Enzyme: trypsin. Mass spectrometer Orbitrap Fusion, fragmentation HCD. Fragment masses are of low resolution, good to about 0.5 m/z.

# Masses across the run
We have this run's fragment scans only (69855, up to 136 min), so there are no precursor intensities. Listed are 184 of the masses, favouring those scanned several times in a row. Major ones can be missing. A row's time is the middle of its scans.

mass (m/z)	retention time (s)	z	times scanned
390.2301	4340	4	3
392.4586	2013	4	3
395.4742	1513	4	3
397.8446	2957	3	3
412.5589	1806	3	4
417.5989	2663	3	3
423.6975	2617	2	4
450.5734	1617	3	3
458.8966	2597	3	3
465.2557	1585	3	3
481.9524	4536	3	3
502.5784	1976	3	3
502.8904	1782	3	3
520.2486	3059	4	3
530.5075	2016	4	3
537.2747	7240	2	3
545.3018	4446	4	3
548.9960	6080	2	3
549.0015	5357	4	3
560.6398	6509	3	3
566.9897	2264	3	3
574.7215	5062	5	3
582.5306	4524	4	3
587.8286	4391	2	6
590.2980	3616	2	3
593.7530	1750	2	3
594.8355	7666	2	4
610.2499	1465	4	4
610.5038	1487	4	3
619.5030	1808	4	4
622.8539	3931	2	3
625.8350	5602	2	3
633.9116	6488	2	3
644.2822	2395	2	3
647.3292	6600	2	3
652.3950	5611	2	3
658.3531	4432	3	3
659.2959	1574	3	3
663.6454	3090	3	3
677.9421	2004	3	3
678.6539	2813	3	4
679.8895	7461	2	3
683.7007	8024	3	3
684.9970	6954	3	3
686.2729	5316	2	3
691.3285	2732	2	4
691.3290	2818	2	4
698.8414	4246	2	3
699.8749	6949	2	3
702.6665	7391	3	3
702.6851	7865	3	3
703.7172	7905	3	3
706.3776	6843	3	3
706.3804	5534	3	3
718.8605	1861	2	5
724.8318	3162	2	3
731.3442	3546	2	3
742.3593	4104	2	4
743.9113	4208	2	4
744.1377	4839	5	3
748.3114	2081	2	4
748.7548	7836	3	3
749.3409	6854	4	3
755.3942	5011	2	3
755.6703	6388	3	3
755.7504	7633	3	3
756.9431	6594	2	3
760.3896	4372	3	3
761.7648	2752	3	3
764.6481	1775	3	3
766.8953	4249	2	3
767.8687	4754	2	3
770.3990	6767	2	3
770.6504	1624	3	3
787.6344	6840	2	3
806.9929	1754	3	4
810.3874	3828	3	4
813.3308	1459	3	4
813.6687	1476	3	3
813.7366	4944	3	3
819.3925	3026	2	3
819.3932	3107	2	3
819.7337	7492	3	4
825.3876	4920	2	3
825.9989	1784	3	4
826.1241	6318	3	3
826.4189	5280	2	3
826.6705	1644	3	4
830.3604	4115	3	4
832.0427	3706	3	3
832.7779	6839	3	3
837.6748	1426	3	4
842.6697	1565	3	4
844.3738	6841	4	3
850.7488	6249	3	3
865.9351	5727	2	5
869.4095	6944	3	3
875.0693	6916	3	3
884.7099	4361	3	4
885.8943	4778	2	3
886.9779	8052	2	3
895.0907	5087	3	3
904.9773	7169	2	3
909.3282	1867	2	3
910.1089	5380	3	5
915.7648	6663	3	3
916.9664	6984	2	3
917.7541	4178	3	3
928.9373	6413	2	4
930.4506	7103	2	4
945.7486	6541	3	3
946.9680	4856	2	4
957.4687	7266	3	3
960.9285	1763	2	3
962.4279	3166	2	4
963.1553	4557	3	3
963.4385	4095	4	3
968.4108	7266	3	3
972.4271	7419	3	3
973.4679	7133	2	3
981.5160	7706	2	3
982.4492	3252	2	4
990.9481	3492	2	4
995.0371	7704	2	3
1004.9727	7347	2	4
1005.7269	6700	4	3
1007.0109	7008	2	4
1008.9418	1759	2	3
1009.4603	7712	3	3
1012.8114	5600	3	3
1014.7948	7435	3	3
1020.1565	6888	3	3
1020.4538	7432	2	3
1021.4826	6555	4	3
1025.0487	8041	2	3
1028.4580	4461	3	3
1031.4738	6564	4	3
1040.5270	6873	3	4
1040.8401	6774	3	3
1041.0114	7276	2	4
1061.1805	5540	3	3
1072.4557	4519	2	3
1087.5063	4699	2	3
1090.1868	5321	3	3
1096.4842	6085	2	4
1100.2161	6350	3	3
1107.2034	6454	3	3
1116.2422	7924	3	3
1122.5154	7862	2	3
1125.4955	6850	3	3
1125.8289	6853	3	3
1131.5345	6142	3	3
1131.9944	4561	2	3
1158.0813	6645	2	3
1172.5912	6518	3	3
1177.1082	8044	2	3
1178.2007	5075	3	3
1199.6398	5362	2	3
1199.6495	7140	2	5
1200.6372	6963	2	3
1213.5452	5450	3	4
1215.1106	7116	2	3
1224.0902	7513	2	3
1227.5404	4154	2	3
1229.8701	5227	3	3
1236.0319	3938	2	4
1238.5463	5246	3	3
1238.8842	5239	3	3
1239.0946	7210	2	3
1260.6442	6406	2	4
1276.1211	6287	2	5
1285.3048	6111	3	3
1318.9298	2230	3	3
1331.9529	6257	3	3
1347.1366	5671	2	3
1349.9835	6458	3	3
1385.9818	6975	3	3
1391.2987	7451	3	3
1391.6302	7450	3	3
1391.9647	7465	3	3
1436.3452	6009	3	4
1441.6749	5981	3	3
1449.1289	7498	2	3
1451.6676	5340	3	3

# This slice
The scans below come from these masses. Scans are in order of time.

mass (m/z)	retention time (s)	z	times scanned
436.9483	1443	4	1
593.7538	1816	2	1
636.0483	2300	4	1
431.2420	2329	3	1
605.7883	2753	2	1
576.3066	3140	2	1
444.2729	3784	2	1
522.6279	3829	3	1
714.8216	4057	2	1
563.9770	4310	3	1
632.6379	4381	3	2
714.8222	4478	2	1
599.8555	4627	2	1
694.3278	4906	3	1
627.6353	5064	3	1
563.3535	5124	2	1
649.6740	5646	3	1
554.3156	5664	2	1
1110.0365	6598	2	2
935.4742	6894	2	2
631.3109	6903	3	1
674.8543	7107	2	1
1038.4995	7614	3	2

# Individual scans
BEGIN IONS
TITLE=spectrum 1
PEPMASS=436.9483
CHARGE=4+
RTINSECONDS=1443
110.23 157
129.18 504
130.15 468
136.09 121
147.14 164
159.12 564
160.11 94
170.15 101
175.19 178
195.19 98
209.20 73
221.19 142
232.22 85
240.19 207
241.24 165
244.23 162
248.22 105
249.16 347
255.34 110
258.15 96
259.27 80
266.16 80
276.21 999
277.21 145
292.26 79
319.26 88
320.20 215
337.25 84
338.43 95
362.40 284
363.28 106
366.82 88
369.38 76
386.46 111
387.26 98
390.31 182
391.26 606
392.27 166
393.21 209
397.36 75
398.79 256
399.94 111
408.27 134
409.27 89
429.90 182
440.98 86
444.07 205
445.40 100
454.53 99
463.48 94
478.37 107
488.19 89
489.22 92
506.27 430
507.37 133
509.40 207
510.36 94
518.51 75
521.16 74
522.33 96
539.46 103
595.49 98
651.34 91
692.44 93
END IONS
Marked peaks:
y1 +R: 175.19
y2 +T: 276.21
y3 +D: 391.26
y4 +N(+0.98): 506.27
y5 +W: 692.44
y8²⁺ +KEQ: 539.46
b2 +QH: 266.16
b3 +A: 337.25
b4 +A: 408.27
b7²⁺ +MEK: 398.79
b8²⁺ +E: 463.48
y4-NH3: 489.22
b2-H2O: 248.22
b2-NH3: 249.16
b3-NH3: 320.20
b5-H2O: 521.16
b6-NH3: 651.34
Imm-H: 110.23
Imm-W: 159.12
y3+i: 392.27
y4+i: 507.37
Candidate peptides:
1) QHAAMEKEQWN(+0.98)DTR 0.90

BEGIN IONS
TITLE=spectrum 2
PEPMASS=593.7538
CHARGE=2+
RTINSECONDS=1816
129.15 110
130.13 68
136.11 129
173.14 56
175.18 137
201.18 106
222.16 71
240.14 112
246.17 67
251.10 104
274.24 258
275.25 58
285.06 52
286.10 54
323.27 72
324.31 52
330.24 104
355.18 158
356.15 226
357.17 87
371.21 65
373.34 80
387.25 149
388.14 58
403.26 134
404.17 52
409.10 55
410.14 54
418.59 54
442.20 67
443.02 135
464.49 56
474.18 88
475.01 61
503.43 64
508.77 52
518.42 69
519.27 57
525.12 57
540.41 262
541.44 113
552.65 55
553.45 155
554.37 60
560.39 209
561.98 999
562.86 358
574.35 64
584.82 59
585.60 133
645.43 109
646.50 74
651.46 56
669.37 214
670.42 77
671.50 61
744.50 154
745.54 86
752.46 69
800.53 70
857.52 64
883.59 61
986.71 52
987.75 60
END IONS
Marked peaks:
y1 +R: 175.18
y2 +V: 274.24
y3 +E: 403.26
y4 +H: 540.41
y5 +E: 669.37
y6 +M: 800.53
y7²⁺ +M(+15.99): 474.18
b2 +(-17.03)-QQ: 240.14
b3 +M(+15.99): 387.25
y5-H2O: 651.46
b2-H2O: 222.16
p-H2O²⁺: 584.82
y3+i: 404.17
y4+i: 541.44
y5+i: 670.42
Candidate peptides:
1) (-17.03)-QQM(+15.99)MEHEVR 0.80
2) (-17.03)-QQMM(+15.99)EHEVR 0.20

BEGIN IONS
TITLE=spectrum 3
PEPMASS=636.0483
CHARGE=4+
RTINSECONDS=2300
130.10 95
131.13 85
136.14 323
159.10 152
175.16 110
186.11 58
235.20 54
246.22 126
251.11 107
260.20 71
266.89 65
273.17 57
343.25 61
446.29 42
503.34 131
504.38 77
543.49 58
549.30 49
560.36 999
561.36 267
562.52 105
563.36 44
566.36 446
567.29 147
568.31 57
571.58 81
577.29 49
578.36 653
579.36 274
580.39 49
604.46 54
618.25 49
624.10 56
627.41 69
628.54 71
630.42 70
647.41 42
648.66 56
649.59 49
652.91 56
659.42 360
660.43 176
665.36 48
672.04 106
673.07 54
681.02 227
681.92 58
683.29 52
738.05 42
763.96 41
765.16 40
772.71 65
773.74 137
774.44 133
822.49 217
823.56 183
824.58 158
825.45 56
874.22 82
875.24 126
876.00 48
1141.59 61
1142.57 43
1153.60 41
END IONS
Marked peaks: no ion series assigned
Candidate peptides: none found

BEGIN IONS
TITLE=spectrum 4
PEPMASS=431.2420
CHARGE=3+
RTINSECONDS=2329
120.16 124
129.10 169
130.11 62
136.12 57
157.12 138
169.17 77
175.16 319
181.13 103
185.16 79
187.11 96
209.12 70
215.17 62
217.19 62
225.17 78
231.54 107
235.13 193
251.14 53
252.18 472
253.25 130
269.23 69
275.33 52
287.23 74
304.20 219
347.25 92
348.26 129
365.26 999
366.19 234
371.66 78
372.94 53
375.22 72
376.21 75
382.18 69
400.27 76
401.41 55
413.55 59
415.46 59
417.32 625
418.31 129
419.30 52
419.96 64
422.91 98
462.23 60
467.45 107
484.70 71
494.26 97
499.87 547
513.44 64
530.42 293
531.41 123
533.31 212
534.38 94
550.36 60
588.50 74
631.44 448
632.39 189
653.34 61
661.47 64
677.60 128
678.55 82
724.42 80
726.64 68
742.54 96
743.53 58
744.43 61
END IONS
Marked peaks:
y1 +R: 175.16
y2 +E: 304.20
y3 +I: 417.32
y4 +L: 530.42
y5 +T: 631.44
b2 +NH: 252.18
b3 +I: 365.26
b4 +P: 462.23
b5 +A: 533.31
b6 +Q: 661.47
y1-H2O: 157.12
y2-NH3: 287.23
y3-NH3: 400.27
b2-NH3: 235.13
b3-H2O: 347.25
b3-NH3: 348.26
b7-H2O: 744.43
b3+i: 366.19
y3+i: 418.31
y4+i: 531.41
b5+i: 534.38
y5+i: 632.39
Candidate peptides:
1) NHIPAQTLIER 0.99

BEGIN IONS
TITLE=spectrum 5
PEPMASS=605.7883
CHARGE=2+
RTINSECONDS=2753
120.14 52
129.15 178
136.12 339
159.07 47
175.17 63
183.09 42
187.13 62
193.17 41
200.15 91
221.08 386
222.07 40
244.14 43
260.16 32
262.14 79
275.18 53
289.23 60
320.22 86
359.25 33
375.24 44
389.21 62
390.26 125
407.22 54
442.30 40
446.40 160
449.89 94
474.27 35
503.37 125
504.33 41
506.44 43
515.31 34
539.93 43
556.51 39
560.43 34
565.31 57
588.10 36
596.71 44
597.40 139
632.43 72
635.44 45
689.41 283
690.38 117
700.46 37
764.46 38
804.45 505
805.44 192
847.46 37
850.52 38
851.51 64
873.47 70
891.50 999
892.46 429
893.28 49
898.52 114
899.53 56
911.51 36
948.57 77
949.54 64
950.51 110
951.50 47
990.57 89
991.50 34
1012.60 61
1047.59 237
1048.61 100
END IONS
Marked peaks:
y1 +R: 175.17
y3 +GG: 289.23
y4 +T: 390.26
y5 +L: 503.37
y6 +E: 632.43
y7 +G: 689.41
y8 +N(+0.98): 804.45
y9 +S: 891.50
y9²⁺: 446.40
y10 +V: 990.57
y11 +G: 1047.59
b2 +YG: 221.08
b3 +V: 320.22
b4 +S: 407.22
y9-H2O: 873.47
b4-H2O: 389.21
a2: 193.17
y8+i: 805.44
y9+i: 892.46
y10+i: 991.50
y11+i: 1048.61
Candidate peptides:
1) YGVSN(+0.98)GELTGGR 0.90

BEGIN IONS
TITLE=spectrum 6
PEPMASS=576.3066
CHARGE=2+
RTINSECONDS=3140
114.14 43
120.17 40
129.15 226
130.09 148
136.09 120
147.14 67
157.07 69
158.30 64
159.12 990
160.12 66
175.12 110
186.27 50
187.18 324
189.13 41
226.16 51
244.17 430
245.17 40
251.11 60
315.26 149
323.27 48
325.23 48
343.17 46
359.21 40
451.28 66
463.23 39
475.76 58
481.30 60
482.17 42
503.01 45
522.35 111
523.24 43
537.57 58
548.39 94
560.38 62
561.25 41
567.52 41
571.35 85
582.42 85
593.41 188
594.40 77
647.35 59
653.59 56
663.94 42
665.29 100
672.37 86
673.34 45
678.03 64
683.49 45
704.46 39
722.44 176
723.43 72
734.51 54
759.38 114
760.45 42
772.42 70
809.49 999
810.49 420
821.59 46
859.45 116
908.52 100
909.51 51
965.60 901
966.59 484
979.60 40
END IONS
Marked peaks:
y1 +R: 175.12
y3 +LY: 451.28
y4 +A: 522.35
y5 +A: 593.41
y6 +E: 722.44
y7 +S: 809.49
y8 +V: 908.52
y9 +G: 965.60
b2 +SV: 187.18
b3 +G: 244.17
b4 +V: 343.17
y1-H2O: 157.07
y6-H2O: 704.46
b3-H2O: 226.16
b4-H2O: 325.23
a2: 159.12
a4: 315.26
Imm-Y: 136.09
y4+i: 523.24
y5+i: 594.40
y6+i: 723.43
y7+i: 810.49
y8+i: 909.51
y9+i: 966.59
Candidate peptides:
1) SVGVSEAALYR 0.99

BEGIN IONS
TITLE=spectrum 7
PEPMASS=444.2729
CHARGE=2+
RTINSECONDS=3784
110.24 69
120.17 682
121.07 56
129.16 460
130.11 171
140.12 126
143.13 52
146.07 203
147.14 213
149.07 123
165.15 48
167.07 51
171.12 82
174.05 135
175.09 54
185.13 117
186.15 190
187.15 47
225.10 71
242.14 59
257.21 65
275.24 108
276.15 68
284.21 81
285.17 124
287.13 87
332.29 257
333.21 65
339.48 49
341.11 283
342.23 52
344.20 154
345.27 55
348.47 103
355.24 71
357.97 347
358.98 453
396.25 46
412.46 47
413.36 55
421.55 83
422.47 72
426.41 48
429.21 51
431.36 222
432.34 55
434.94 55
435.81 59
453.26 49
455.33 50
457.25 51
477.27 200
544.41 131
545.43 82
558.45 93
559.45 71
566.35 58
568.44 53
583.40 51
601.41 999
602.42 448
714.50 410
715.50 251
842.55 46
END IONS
Marked peaks:
y1 +K: 147.14
y2 +K: 275.24
y3 +G: 332.29
y4 +V: 431.36
y5 +L: 544.41
y6 +G: 601.41
y7 +I: 714.50
y7²⁺: 357.97
b1 +(+42.01)-M: 174.05
b2 +I: 287.13
b3 +G: 344.20
b4 +L: 457.25
y1-H2O: 129.16
y2-H2O: 257.21
y4-H2O: 413.36
y6-H2O: 583.40
a1: 146.07
y4+i: 432.34
y6+i: 602.42
Candidate peptides:
1) (+42.01)-MIGLVGKK 0.99

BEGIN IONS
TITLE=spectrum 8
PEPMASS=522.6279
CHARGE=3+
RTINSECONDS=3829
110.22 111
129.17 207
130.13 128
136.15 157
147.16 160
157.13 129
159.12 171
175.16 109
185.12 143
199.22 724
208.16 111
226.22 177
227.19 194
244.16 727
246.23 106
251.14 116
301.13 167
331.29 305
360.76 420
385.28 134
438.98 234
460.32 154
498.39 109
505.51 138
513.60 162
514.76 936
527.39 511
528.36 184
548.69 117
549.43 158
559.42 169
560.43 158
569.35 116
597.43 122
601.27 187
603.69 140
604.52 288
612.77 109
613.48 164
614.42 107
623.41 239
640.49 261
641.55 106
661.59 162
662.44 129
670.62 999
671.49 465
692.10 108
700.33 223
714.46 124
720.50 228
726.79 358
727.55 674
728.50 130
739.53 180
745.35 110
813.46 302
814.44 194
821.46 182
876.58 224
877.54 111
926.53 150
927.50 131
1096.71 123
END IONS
Marked peaks:
y1 +K: 147.16
y2 +P: 244.16
y3 +S: 331.29
y6 +IPV: 640.49
y7 +V: 739.53
y8 +H: 876.58
y8²⁺: 438.98
y10 +GY: 1096.71
y11²⁺ +Q: 612.77
y12²⁺ +D: 670.62
y13²⁺ +L: 726.79
b2 +LL: 227.19
b8: 926.53
y1-H2O: 129.17
y2-H2O: 226.22
y6-NH3: 623.41
a2: 199.22
y5 or b5: 527.39
Imm-H: 110.22
Imm-Y: 136.15
y6+i: 641.55
y8+i: 877.54
Candidate peptides:
1) LLDQGYHVIPVSPK 0.99

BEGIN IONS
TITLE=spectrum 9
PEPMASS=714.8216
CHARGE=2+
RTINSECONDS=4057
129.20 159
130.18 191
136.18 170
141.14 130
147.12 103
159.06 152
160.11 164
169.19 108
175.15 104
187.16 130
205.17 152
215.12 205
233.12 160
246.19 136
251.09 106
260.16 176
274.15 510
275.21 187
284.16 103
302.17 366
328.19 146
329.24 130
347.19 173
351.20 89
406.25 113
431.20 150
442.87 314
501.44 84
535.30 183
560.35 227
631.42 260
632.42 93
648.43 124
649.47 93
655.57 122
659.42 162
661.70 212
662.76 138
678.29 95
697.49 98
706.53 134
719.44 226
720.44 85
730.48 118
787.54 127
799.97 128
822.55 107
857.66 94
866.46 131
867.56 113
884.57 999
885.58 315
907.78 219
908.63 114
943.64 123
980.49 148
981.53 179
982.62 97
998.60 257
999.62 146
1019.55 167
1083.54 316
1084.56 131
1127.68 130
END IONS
Marked peaks:
y1 +K: 147.12
y3 +GA: 275.21
y4 +M: 406.25
y5 +E: 535.30
y6 +I: 648.43
y7 +A: 719.44
y8 +M[+15.9949]: 866.46
y9 +N: 980.49
y10 +C: 1083.54
b2 +MT: 233.12
b2-H2O: 215.12
b3-H2O: 328.19
b4-H2O: 431.20
a2: 205.17
y7+i: 720.44
y10+i: 1084.56
Candidate peptides:
1) MTLCNM[+15.9949]AIEMGAK 0.90

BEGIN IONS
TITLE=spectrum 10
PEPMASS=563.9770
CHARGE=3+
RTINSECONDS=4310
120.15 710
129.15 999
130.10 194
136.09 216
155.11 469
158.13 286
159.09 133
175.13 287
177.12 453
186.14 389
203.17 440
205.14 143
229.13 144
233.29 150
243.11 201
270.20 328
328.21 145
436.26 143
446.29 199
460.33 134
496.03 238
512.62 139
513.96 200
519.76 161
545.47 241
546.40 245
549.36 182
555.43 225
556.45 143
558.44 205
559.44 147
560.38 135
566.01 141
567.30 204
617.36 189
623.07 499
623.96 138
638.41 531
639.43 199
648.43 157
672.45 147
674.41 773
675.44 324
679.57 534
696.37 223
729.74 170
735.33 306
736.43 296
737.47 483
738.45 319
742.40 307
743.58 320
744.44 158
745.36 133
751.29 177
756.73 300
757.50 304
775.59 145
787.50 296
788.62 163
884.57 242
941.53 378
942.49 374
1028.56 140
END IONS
Marked peaks:
y1 +R: 175.13
y4 +LEE: 546.40
y5 +A: 617.36
y6 +G: 674.41
y7 +L: 787.50
y11²⁺: 623.07
y12²⁺ +L: 679.57
y13²⁺ +K: 743.58
b2 +GF: 205.14
b4 +KL: 446.29
b7 +DVD: 775.59
a2: 177.12
y1-NH3 or b3-H2O²⁺: 158.13
Imm-F: 120.15
y6+i: 675.44
y7+i: 788.62
Candidate peptides:
1) GFKLDVDKLGALEER 0.99

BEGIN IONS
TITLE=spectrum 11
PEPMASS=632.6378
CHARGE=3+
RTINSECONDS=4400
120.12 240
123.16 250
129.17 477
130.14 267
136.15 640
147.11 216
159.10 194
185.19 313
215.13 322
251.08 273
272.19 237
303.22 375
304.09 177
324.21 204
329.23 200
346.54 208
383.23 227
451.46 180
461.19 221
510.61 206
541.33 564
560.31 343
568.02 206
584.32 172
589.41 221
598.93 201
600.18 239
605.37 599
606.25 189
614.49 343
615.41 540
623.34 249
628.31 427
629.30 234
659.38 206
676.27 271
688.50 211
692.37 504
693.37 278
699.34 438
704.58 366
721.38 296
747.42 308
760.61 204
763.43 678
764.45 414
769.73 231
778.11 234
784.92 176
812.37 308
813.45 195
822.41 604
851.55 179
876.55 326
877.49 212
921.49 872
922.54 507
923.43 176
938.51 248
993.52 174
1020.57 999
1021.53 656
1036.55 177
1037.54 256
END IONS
Marked peaks:
y5: 605.37
y5²⁺: 303.22
y6 +S: 692.37
y7 +A: 763.43
y8 +I: 876.55
b5: 560.31
b7 +FD: 822.41
b8 +V: 921.49
b8²⁺: 461.19
b9 +V: 1020.57
Imm-F: 120.12
y5+i: 606.25
y6+i: 693.37
y7+i: 764.45
y8+i: 877.49
b8+i: 922.54
b9+i: 1021.53
Candidate peptides:
1) KGEMNFDVVIASPDAM(+15.99)R 0.75

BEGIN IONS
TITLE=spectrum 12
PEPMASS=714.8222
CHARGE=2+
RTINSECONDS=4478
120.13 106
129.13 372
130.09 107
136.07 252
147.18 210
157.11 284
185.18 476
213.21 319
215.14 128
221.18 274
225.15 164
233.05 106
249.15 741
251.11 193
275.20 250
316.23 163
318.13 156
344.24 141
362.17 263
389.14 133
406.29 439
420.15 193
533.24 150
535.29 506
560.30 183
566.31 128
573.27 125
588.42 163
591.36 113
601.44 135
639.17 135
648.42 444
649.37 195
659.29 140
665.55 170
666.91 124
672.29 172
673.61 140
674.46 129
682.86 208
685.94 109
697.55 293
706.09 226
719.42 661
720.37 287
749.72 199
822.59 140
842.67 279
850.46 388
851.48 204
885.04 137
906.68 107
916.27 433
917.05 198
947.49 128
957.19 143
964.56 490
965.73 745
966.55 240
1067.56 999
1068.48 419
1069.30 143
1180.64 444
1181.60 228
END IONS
Same precursor as scan 9, but 7 min later. A modification may sit on another residue here, which would move the fragments between the two sites. Recurring here: scan 9's y1, y3, y4, y5, y6 and y7.
Marked peaks:
y1 +K: 147.18
y3 +GA: 275.20
y4 +M: 406.29
y5 +E: 535.29
y6 +I: 648.42
y7 +A: 719.42
y8 +M: 850.46
y9 +N: 964.56
y10 +C: 1067.56
y11 +L: 1180.64
b2 +M[+15.9949]T: 249.15
b3 +L: 362.17
y1-H2O: 129.13
y9-NH3: 947.49
b3-H2O: 344.24
a1: 120.13
a2: 221.18
p-H2O²⁺: 706.09
y6+i: 649.37
y7+i: 720.37
y8+i: 851.48
y10+i: 1068.48
y11+i: 1181.60
Candidate peptides:
1) M[+15.9949]TLCNMAIEMGAK 0.90

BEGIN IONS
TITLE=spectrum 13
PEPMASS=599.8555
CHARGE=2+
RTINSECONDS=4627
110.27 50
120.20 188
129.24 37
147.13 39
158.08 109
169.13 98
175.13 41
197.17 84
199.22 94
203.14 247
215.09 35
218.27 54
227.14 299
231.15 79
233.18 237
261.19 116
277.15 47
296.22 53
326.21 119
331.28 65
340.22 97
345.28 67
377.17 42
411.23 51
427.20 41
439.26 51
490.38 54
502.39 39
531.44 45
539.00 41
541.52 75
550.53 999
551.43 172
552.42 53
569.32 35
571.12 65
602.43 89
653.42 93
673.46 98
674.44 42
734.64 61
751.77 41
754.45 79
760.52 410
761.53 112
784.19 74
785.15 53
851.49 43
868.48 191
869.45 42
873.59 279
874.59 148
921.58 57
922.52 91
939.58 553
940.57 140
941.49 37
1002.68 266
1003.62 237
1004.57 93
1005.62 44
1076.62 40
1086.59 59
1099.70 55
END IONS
Marked peaks:
y1 +K: 147.13
y2 +A: 218.27
y3 +L: 331.28
y5 +SI: 531.44
y6 +A: 602.43
y7 +A: 673.46
y8 +S: 760.52
y9 +I: 873.59
y10 +E: 1002.68
y11 +P: 1099.70
y11²⁺: 550.53
b2 +VP: 197.17
b3 +E: 326.21
b4 +I: 439.26
b9: 868.48
y1-H2O: 129.24
a2: 169.13
a4: 411.23
y7+i: 674.44
y8+i: 761.53
b9+i: 869.45
y9+i: 874.59
Candidate peptides:
1) VPEISAASILAK 0.99

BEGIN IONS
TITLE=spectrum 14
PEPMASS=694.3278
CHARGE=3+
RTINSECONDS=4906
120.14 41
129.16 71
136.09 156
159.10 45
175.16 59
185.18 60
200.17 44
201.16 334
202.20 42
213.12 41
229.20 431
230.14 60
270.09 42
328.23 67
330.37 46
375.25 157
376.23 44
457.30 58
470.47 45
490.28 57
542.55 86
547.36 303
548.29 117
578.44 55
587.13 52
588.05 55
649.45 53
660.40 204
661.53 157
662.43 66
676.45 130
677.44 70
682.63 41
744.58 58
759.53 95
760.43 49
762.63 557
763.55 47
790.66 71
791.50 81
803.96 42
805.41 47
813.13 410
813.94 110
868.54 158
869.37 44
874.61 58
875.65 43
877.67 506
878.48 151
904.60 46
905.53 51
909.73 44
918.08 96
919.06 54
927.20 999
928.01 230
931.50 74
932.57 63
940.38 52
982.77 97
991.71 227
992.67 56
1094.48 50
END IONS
Marked peaks: no ion series assigned
Candidate peptides: no confident match

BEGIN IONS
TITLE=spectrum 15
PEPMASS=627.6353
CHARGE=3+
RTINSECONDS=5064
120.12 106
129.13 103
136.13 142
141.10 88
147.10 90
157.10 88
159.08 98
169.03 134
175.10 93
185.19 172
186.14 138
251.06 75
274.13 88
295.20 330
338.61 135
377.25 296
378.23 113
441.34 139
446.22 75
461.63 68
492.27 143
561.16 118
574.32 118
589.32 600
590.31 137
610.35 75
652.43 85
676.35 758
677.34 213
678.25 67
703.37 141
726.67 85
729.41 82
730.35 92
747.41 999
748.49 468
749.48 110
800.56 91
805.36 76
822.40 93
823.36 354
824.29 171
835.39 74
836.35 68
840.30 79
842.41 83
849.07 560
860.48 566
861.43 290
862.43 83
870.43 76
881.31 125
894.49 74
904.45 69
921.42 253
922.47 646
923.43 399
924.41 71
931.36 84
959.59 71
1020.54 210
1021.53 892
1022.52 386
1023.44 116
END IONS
Marked peaks:
y1 +R: 175.10
y3 +AM: 377.25
y4 +D: 492.27
y5 +P: 589.32
y5²⁺: 295.20
y6 +S: 676.35
y7 +A: 747.41
y8 +I: 860.48
y9 +V: 959.59
b4: 446.22
b5 +N(+0.98): 561.16
b7 +FD: 823.36
b8 +V: 922.47
b8²⁺: 461.63
b9 +V: 1021.53
y1-H2O: 157.10
y7-H2O: 729.41
y7-NH3: 730.35
b7-H2O: 805.36
b8-H2O: 904.45
a8: 894.49
Imm-F: 120.12
y5+i: 590.31
y6+i: 677.34
y7+i: 748.49
b7+i: 824.29
y8+i: 861.43
b8+i: 923.43
b9+i: 1022.52
Candidate peptides:
1) KGEMN(+0.98)FDVVIASPDAMR 0.95

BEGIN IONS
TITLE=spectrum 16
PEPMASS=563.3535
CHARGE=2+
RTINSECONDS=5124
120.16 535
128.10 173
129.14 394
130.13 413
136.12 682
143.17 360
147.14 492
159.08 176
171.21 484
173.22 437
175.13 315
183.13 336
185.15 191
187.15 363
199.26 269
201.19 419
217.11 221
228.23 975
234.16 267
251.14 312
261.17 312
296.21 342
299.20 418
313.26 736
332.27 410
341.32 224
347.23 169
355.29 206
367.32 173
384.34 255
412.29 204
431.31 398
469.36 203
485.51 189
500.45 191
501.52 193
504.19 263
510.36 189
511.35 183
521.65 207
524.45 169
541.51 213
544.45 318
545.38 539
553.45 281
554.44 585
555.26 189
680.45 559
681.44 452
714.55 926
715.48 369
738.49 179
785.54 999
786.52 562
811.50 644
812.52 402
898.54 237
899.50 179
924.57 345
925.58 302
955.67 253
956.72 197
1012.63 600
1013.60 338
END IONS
Marked peaks:
y1 +K: 147.14
y2 +N: 261.17
y3 +A: 332.27
y4 +V: 431.31
y5 +L: 544.45
y7 +GL: 714.55
y8 +A: 785.54
y9 +L: 898.54
y10 +G: 955.67
y11 +G: 1012.63
b2 +LG: 171.21
b3 +G: 228.23
b4 +L: 341.32
b5 +A: 412.29
b6 +G: 469.36
y1-H2O: 129.14
a2: 143.17
a5: 384.34
p-H2O²⁺: 554.44
y7+i: 715.48
y8+i: 786.52
y10+i: 956.72
y11+i: 1013.60
Candidate peptides:
1) LGGLAGLLVANK 0.99

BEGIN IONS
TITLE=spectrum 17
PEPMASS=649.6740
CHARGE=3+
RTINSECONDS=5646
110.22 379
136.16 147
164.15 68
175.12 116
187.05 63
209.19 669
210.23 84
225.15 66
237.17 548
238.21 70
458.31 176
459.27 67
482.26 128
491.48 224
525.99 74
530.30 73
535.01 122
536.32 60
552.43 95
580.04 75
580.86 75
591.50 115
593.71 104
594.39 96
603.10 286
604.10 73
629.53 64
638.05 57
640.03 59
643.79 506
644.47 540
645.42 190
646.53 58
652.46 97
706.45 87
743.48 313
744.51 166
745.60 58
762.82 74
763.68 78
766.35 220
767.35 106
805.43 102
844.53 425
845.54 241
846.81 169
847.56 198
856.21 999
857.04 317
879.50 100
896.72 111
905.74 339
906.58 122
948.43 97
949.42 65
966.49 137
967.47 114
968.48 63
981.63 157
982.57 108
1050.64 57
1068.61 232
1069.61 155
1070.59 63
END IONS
Marked peaks:
y1 +R: 175.12
y4 +GII: 458.31
y5 +W: 644.47
y6 +V: 743.48
y7 +T: 844.53
y8 +H: 981.63
y8²⁺: 491.48
y9 +S: 1068.61
y9²⁺: 535.01
y10²⁺ +I: 591.50
y12²⁺ +DD: 706.45
y13²⁺ +L: 762.82
y15²⁺ +GE: 856.21
y16²⁺ +V: 905.74
b2 +HV: 237.17
b5 +GEL: 536.32
b7 +DD: 766.35
b8 +I: 879.50
b9 +S: 966.49
b10²⁺ +H: 552.43
b11²⁺ +T: 603.10
b12²⁺ +V: 652.46
y8-H2O²⁺: 482.26
y9-H2O: 1050.64
y9-H2O²⁺: 525.99
y11-H2O²⁺: 640.03
y16-H2O²⁺: 896.72
b9-H2O: 948.43
a2: 209.19
p-H2O³⁺: 643.79
Imm-H: 110.22
y4+i: 459.27
y5+i: 645.42
y6+i: 744.51
b7+i: 767.35
y7+i: 845.54
b9-H2O+i: 949.42
y8+i: 982.57
y9+i: 1069.61
Candidate peptides:
1) HVGELDDISHTVWGIIR 0.99

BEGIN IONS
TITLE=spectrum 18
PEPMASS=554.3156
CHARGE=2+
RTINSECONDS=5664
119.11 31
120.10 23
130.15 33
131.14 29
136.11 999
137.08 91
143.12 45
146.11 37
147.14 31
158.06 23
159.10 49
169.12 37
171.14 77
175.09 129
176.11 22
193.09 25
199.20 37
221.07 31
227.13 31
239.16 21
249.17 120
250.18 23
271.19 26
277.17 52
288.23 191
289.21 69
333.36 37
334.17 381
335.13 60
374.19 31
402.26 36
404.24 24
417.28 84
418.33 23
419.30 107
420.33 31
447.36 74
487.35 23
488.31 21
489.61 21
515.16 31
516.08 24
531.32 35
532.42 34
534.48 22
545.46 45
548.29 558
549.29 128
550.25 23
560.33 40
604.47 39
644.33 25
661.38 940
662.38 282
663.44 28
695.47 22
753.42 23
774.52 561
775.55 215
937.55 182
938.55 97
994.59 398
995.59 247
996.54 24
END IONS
Marked peaks:
y1 +R: 175.09
y2 +L: 288.23
y3 +E: 417.28
y4 +M: 548.29
y5 +L: 661.38
y6 +L: 774.52
y7 +Y: 937.55
y8 +G: 994.59
b2 +LG: 171.14
b3 +Y: 334.17
b4 +L: 447.36
b5 +L: 560.33
y1-NH3: 158.06
y2-NH3: 271.19
y4-NH3: 531.32
y5-NH3: 644.33
a2: 143.12
a4: 419.30
Imm-Y: 136.11
y3+i: 418.33
y4+i: 549.29
y5+i: 662.38
y6+i: 775.55
y7+i: 938.55
y8+i: 995.59
Candidate peptides:
1) LGYLLMELR 0.99

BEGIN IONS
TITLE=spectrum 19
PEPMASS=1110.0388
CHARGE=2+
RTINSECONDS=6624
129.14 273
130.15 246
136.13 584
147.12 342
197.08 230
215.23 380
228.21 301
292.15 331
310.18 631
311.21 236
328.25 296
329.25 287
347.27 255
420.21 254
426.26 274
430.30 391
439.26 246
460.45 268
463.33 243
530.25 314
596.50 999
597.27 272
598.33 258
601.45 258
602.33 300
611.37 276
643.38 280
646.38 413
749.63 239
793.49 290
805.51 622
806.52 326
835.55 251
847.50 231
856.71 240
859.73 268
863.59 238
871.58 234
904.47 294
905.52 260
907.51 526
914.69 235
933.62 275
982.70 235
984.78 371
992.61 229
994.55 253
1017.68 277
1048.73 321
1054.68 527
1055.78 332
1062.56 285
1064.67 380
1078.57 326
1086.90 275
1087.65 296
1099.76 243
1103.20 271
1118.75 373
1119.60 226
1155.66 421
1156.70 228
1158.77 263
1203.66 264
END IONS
Marked peaks:
y1 +K: 147.12
y3 +AE: 347.27
y4 +L: 460.45
y6 +GE: 646.38
y7 +F: 793.49
y8 +N: 907.51
y9 +F: 1054.68
y10 +T: 1155.66
b2 +LT: 215.23
b3 +I: 328.25
b8: 933.62
b9 +M: 1064.67
y1-H2O: 129.14
b5-H2O: 601.45
b5-NH3: 602.33
a4: 463.33
Imm-Y: 136.13
y9+i: 1055.78
y10+i: 1156.70
Candidate peptides:
1) LTIYQQDAMTFNFGELAEK 0.99

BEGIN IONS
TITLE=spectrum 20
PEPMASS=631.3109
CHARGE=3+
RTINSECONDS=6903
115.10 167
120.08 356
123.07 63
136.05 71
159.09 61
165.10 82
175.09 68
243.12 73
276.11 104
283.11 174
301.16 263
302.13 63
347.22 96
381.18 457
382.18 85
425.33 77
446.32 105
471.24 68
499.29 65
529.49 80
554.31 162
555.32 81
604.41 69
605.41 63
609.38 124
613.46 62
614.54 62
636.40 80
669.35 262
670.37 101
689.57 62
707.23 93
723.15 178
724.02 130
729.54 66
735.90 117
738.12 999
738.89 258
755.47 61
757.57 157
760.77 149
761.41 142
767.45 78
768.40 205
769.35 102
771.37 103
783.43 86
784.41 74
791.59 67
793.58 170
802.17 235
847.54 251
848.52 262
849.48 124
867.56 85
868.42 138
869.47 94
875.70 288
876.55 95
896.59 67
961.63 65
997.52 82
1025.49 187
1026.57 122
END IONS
Marked peaks: no ion series assigned
Candidate peptides: no confident match

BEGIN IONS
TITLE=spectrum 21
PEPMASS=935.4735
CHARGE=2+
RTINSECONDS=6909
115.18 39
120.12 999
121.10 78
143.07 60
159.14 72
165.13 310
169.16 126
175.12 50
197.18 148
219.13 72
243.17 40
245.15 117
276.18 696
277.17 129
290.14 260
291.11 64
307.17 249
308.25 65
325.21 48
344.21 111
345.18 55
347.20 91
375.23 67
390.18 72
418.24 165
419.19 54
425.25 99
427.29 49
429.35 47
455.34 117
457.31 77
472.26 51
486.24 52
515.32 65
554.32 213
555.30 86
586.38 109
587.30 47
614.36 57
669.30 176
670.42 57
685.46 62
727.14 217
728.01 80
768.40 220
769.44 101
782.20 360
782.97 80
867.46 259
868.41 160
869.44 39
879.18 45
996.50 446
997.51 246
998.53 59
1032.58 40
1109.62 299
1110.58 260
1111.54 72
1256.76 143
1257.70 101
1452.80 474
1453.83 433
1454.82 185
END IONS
Marked peaks:
y1 +R: 175.12
y3 +SY: 425.25
y4 +E: 554.32
y5 +D: 669.30
y6 +V: 768.40
y7 +V: 867.46
y8 +E: 996.50
y9 +L: 1109.62
y10 +F: 1256.76
y12 +PV: 1452.80
y12²⁺: 727.14
b2 +AA: 143.07
b3 +F: 290.14
b4 +Q: 418.24
b5 +P: 515.32
b6 +V: 614.36
y13-H2O²⁺: 782.20
a2: 115.18
a4: 390.18
a6: 586.38
Imm-F: 120.12
b4+i: 419.19
y4+i: 555.30
y5+i: 670.42
y6+i: 769.44
y7+i: 868.41
y8+i: 997.51
y9+i: 1110.58
y10+i: 1257.70
y12+i: 1453.83
Candidate peptides:
1) AAFQPVFLEVVDESYR 0.99

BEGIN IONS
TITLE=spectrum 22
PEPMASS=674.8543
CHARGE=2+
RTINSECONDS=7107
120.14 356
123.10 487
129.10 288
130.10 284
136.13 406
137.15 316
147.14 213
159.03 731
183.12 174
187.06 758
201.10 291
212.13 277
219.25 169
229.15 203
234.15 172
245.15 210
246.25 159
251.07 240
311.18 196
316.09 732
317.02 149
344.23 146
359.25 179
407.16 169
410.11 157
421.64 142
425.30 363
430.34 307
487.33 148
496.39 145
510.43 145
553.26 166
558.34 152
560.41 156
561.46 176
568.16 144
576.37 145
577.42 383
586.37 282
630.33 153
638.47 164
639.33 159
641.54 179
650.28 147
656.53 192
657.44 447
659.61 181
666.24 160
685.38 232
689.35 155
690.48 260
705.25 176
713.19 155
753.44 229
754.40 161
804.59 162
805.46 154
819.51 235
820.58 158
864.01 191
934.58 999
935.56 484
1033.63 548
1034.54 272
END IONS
Marked peaks:
y1 +K: 147.14
y2 +V: 246.25
y3 +L: 359.25
y4 +A: 430.34
y5 +F: 577.42
y6 +L: 690.48
y7 +E: 819.51
y8 +D: 934.58
y9 +V: 1033.63
b2 +DA: 187.06
b3 +E: 316.09
y1-H2O: 129.10
y2-NH3: 229.15
y5-NH3: 560.41
a2: 159.03
Imm-F: 120.14
y7+i: 820.58
y8+i: 935.56
y9+i: 1034.54
Candidate peptides:
1) DAEVDELFALVK 0.99

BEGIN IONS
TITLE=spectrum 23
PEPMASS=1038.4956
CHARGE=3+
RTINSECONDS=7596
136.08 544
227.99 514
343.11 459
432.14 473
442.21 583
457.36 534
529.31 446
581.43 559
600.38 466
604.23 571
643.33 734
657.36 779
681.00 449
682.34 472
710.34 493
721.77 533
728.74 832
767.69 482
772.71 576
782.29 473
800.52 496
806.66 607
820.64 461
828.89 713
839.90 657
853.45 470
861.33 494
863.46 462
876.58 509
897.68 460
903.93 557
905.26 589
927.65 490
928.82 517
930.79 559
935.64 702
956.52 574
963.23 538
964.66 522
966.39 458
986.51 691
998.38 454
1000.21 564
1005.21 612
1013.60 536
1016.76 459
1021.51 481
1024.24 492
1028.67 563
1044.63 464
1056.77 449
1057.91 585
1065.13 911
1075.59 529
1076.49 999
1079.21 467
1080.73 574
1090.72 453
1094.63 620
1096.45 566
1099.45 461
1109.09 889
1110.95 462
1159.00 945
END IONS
Marked peaks: no ion series assigned
Candidate peptides: none found

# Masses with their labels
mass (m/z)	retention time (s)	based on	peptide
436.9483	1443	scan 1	QHAAMEKEQWN(+0.98)DTR
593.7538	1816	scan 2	(-17.03)-QQM(+15.99)MEHEVR (site uncertain)
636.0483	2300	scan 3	no label
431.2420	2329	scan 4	NHIPAQTLIER
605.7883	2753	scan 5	YGVSN(+0.98)GELTGGR
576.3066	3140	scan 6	SVGVSEAALYR
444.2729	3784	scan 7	(+42.01)-MIGLVGKK
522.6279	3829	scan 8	LLDQGYHVIPVSPK
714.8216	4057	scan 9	MTLCNM[+15.9949]AIEMGAK
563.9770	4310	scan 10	GFKLDVDKLGALEER
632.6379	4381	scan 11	KGEMNFDVVIASPDAM(+15.99)R (uncertain)
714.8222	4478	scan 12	M[+15.9949]TLCNMAIEMGAK
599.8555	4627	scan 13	VPEISAASILAK
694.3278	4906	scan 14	no label
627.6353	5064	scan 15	KGEMN(+0.98)FDVVIASPDAMR
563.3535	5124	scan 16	LGGLAGLLVANK
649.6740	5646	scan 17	HVGELDDISHTVWGIIR
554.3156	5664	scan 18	LGYLLMELR
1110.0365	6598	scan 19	LTIYQQDAMTFNFGELAEK
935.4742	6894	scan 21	AAFQPVFLEVVDESYR
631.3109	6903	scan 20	no label
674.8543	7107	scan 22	DAEVDELFALVK
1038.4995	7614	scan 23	no label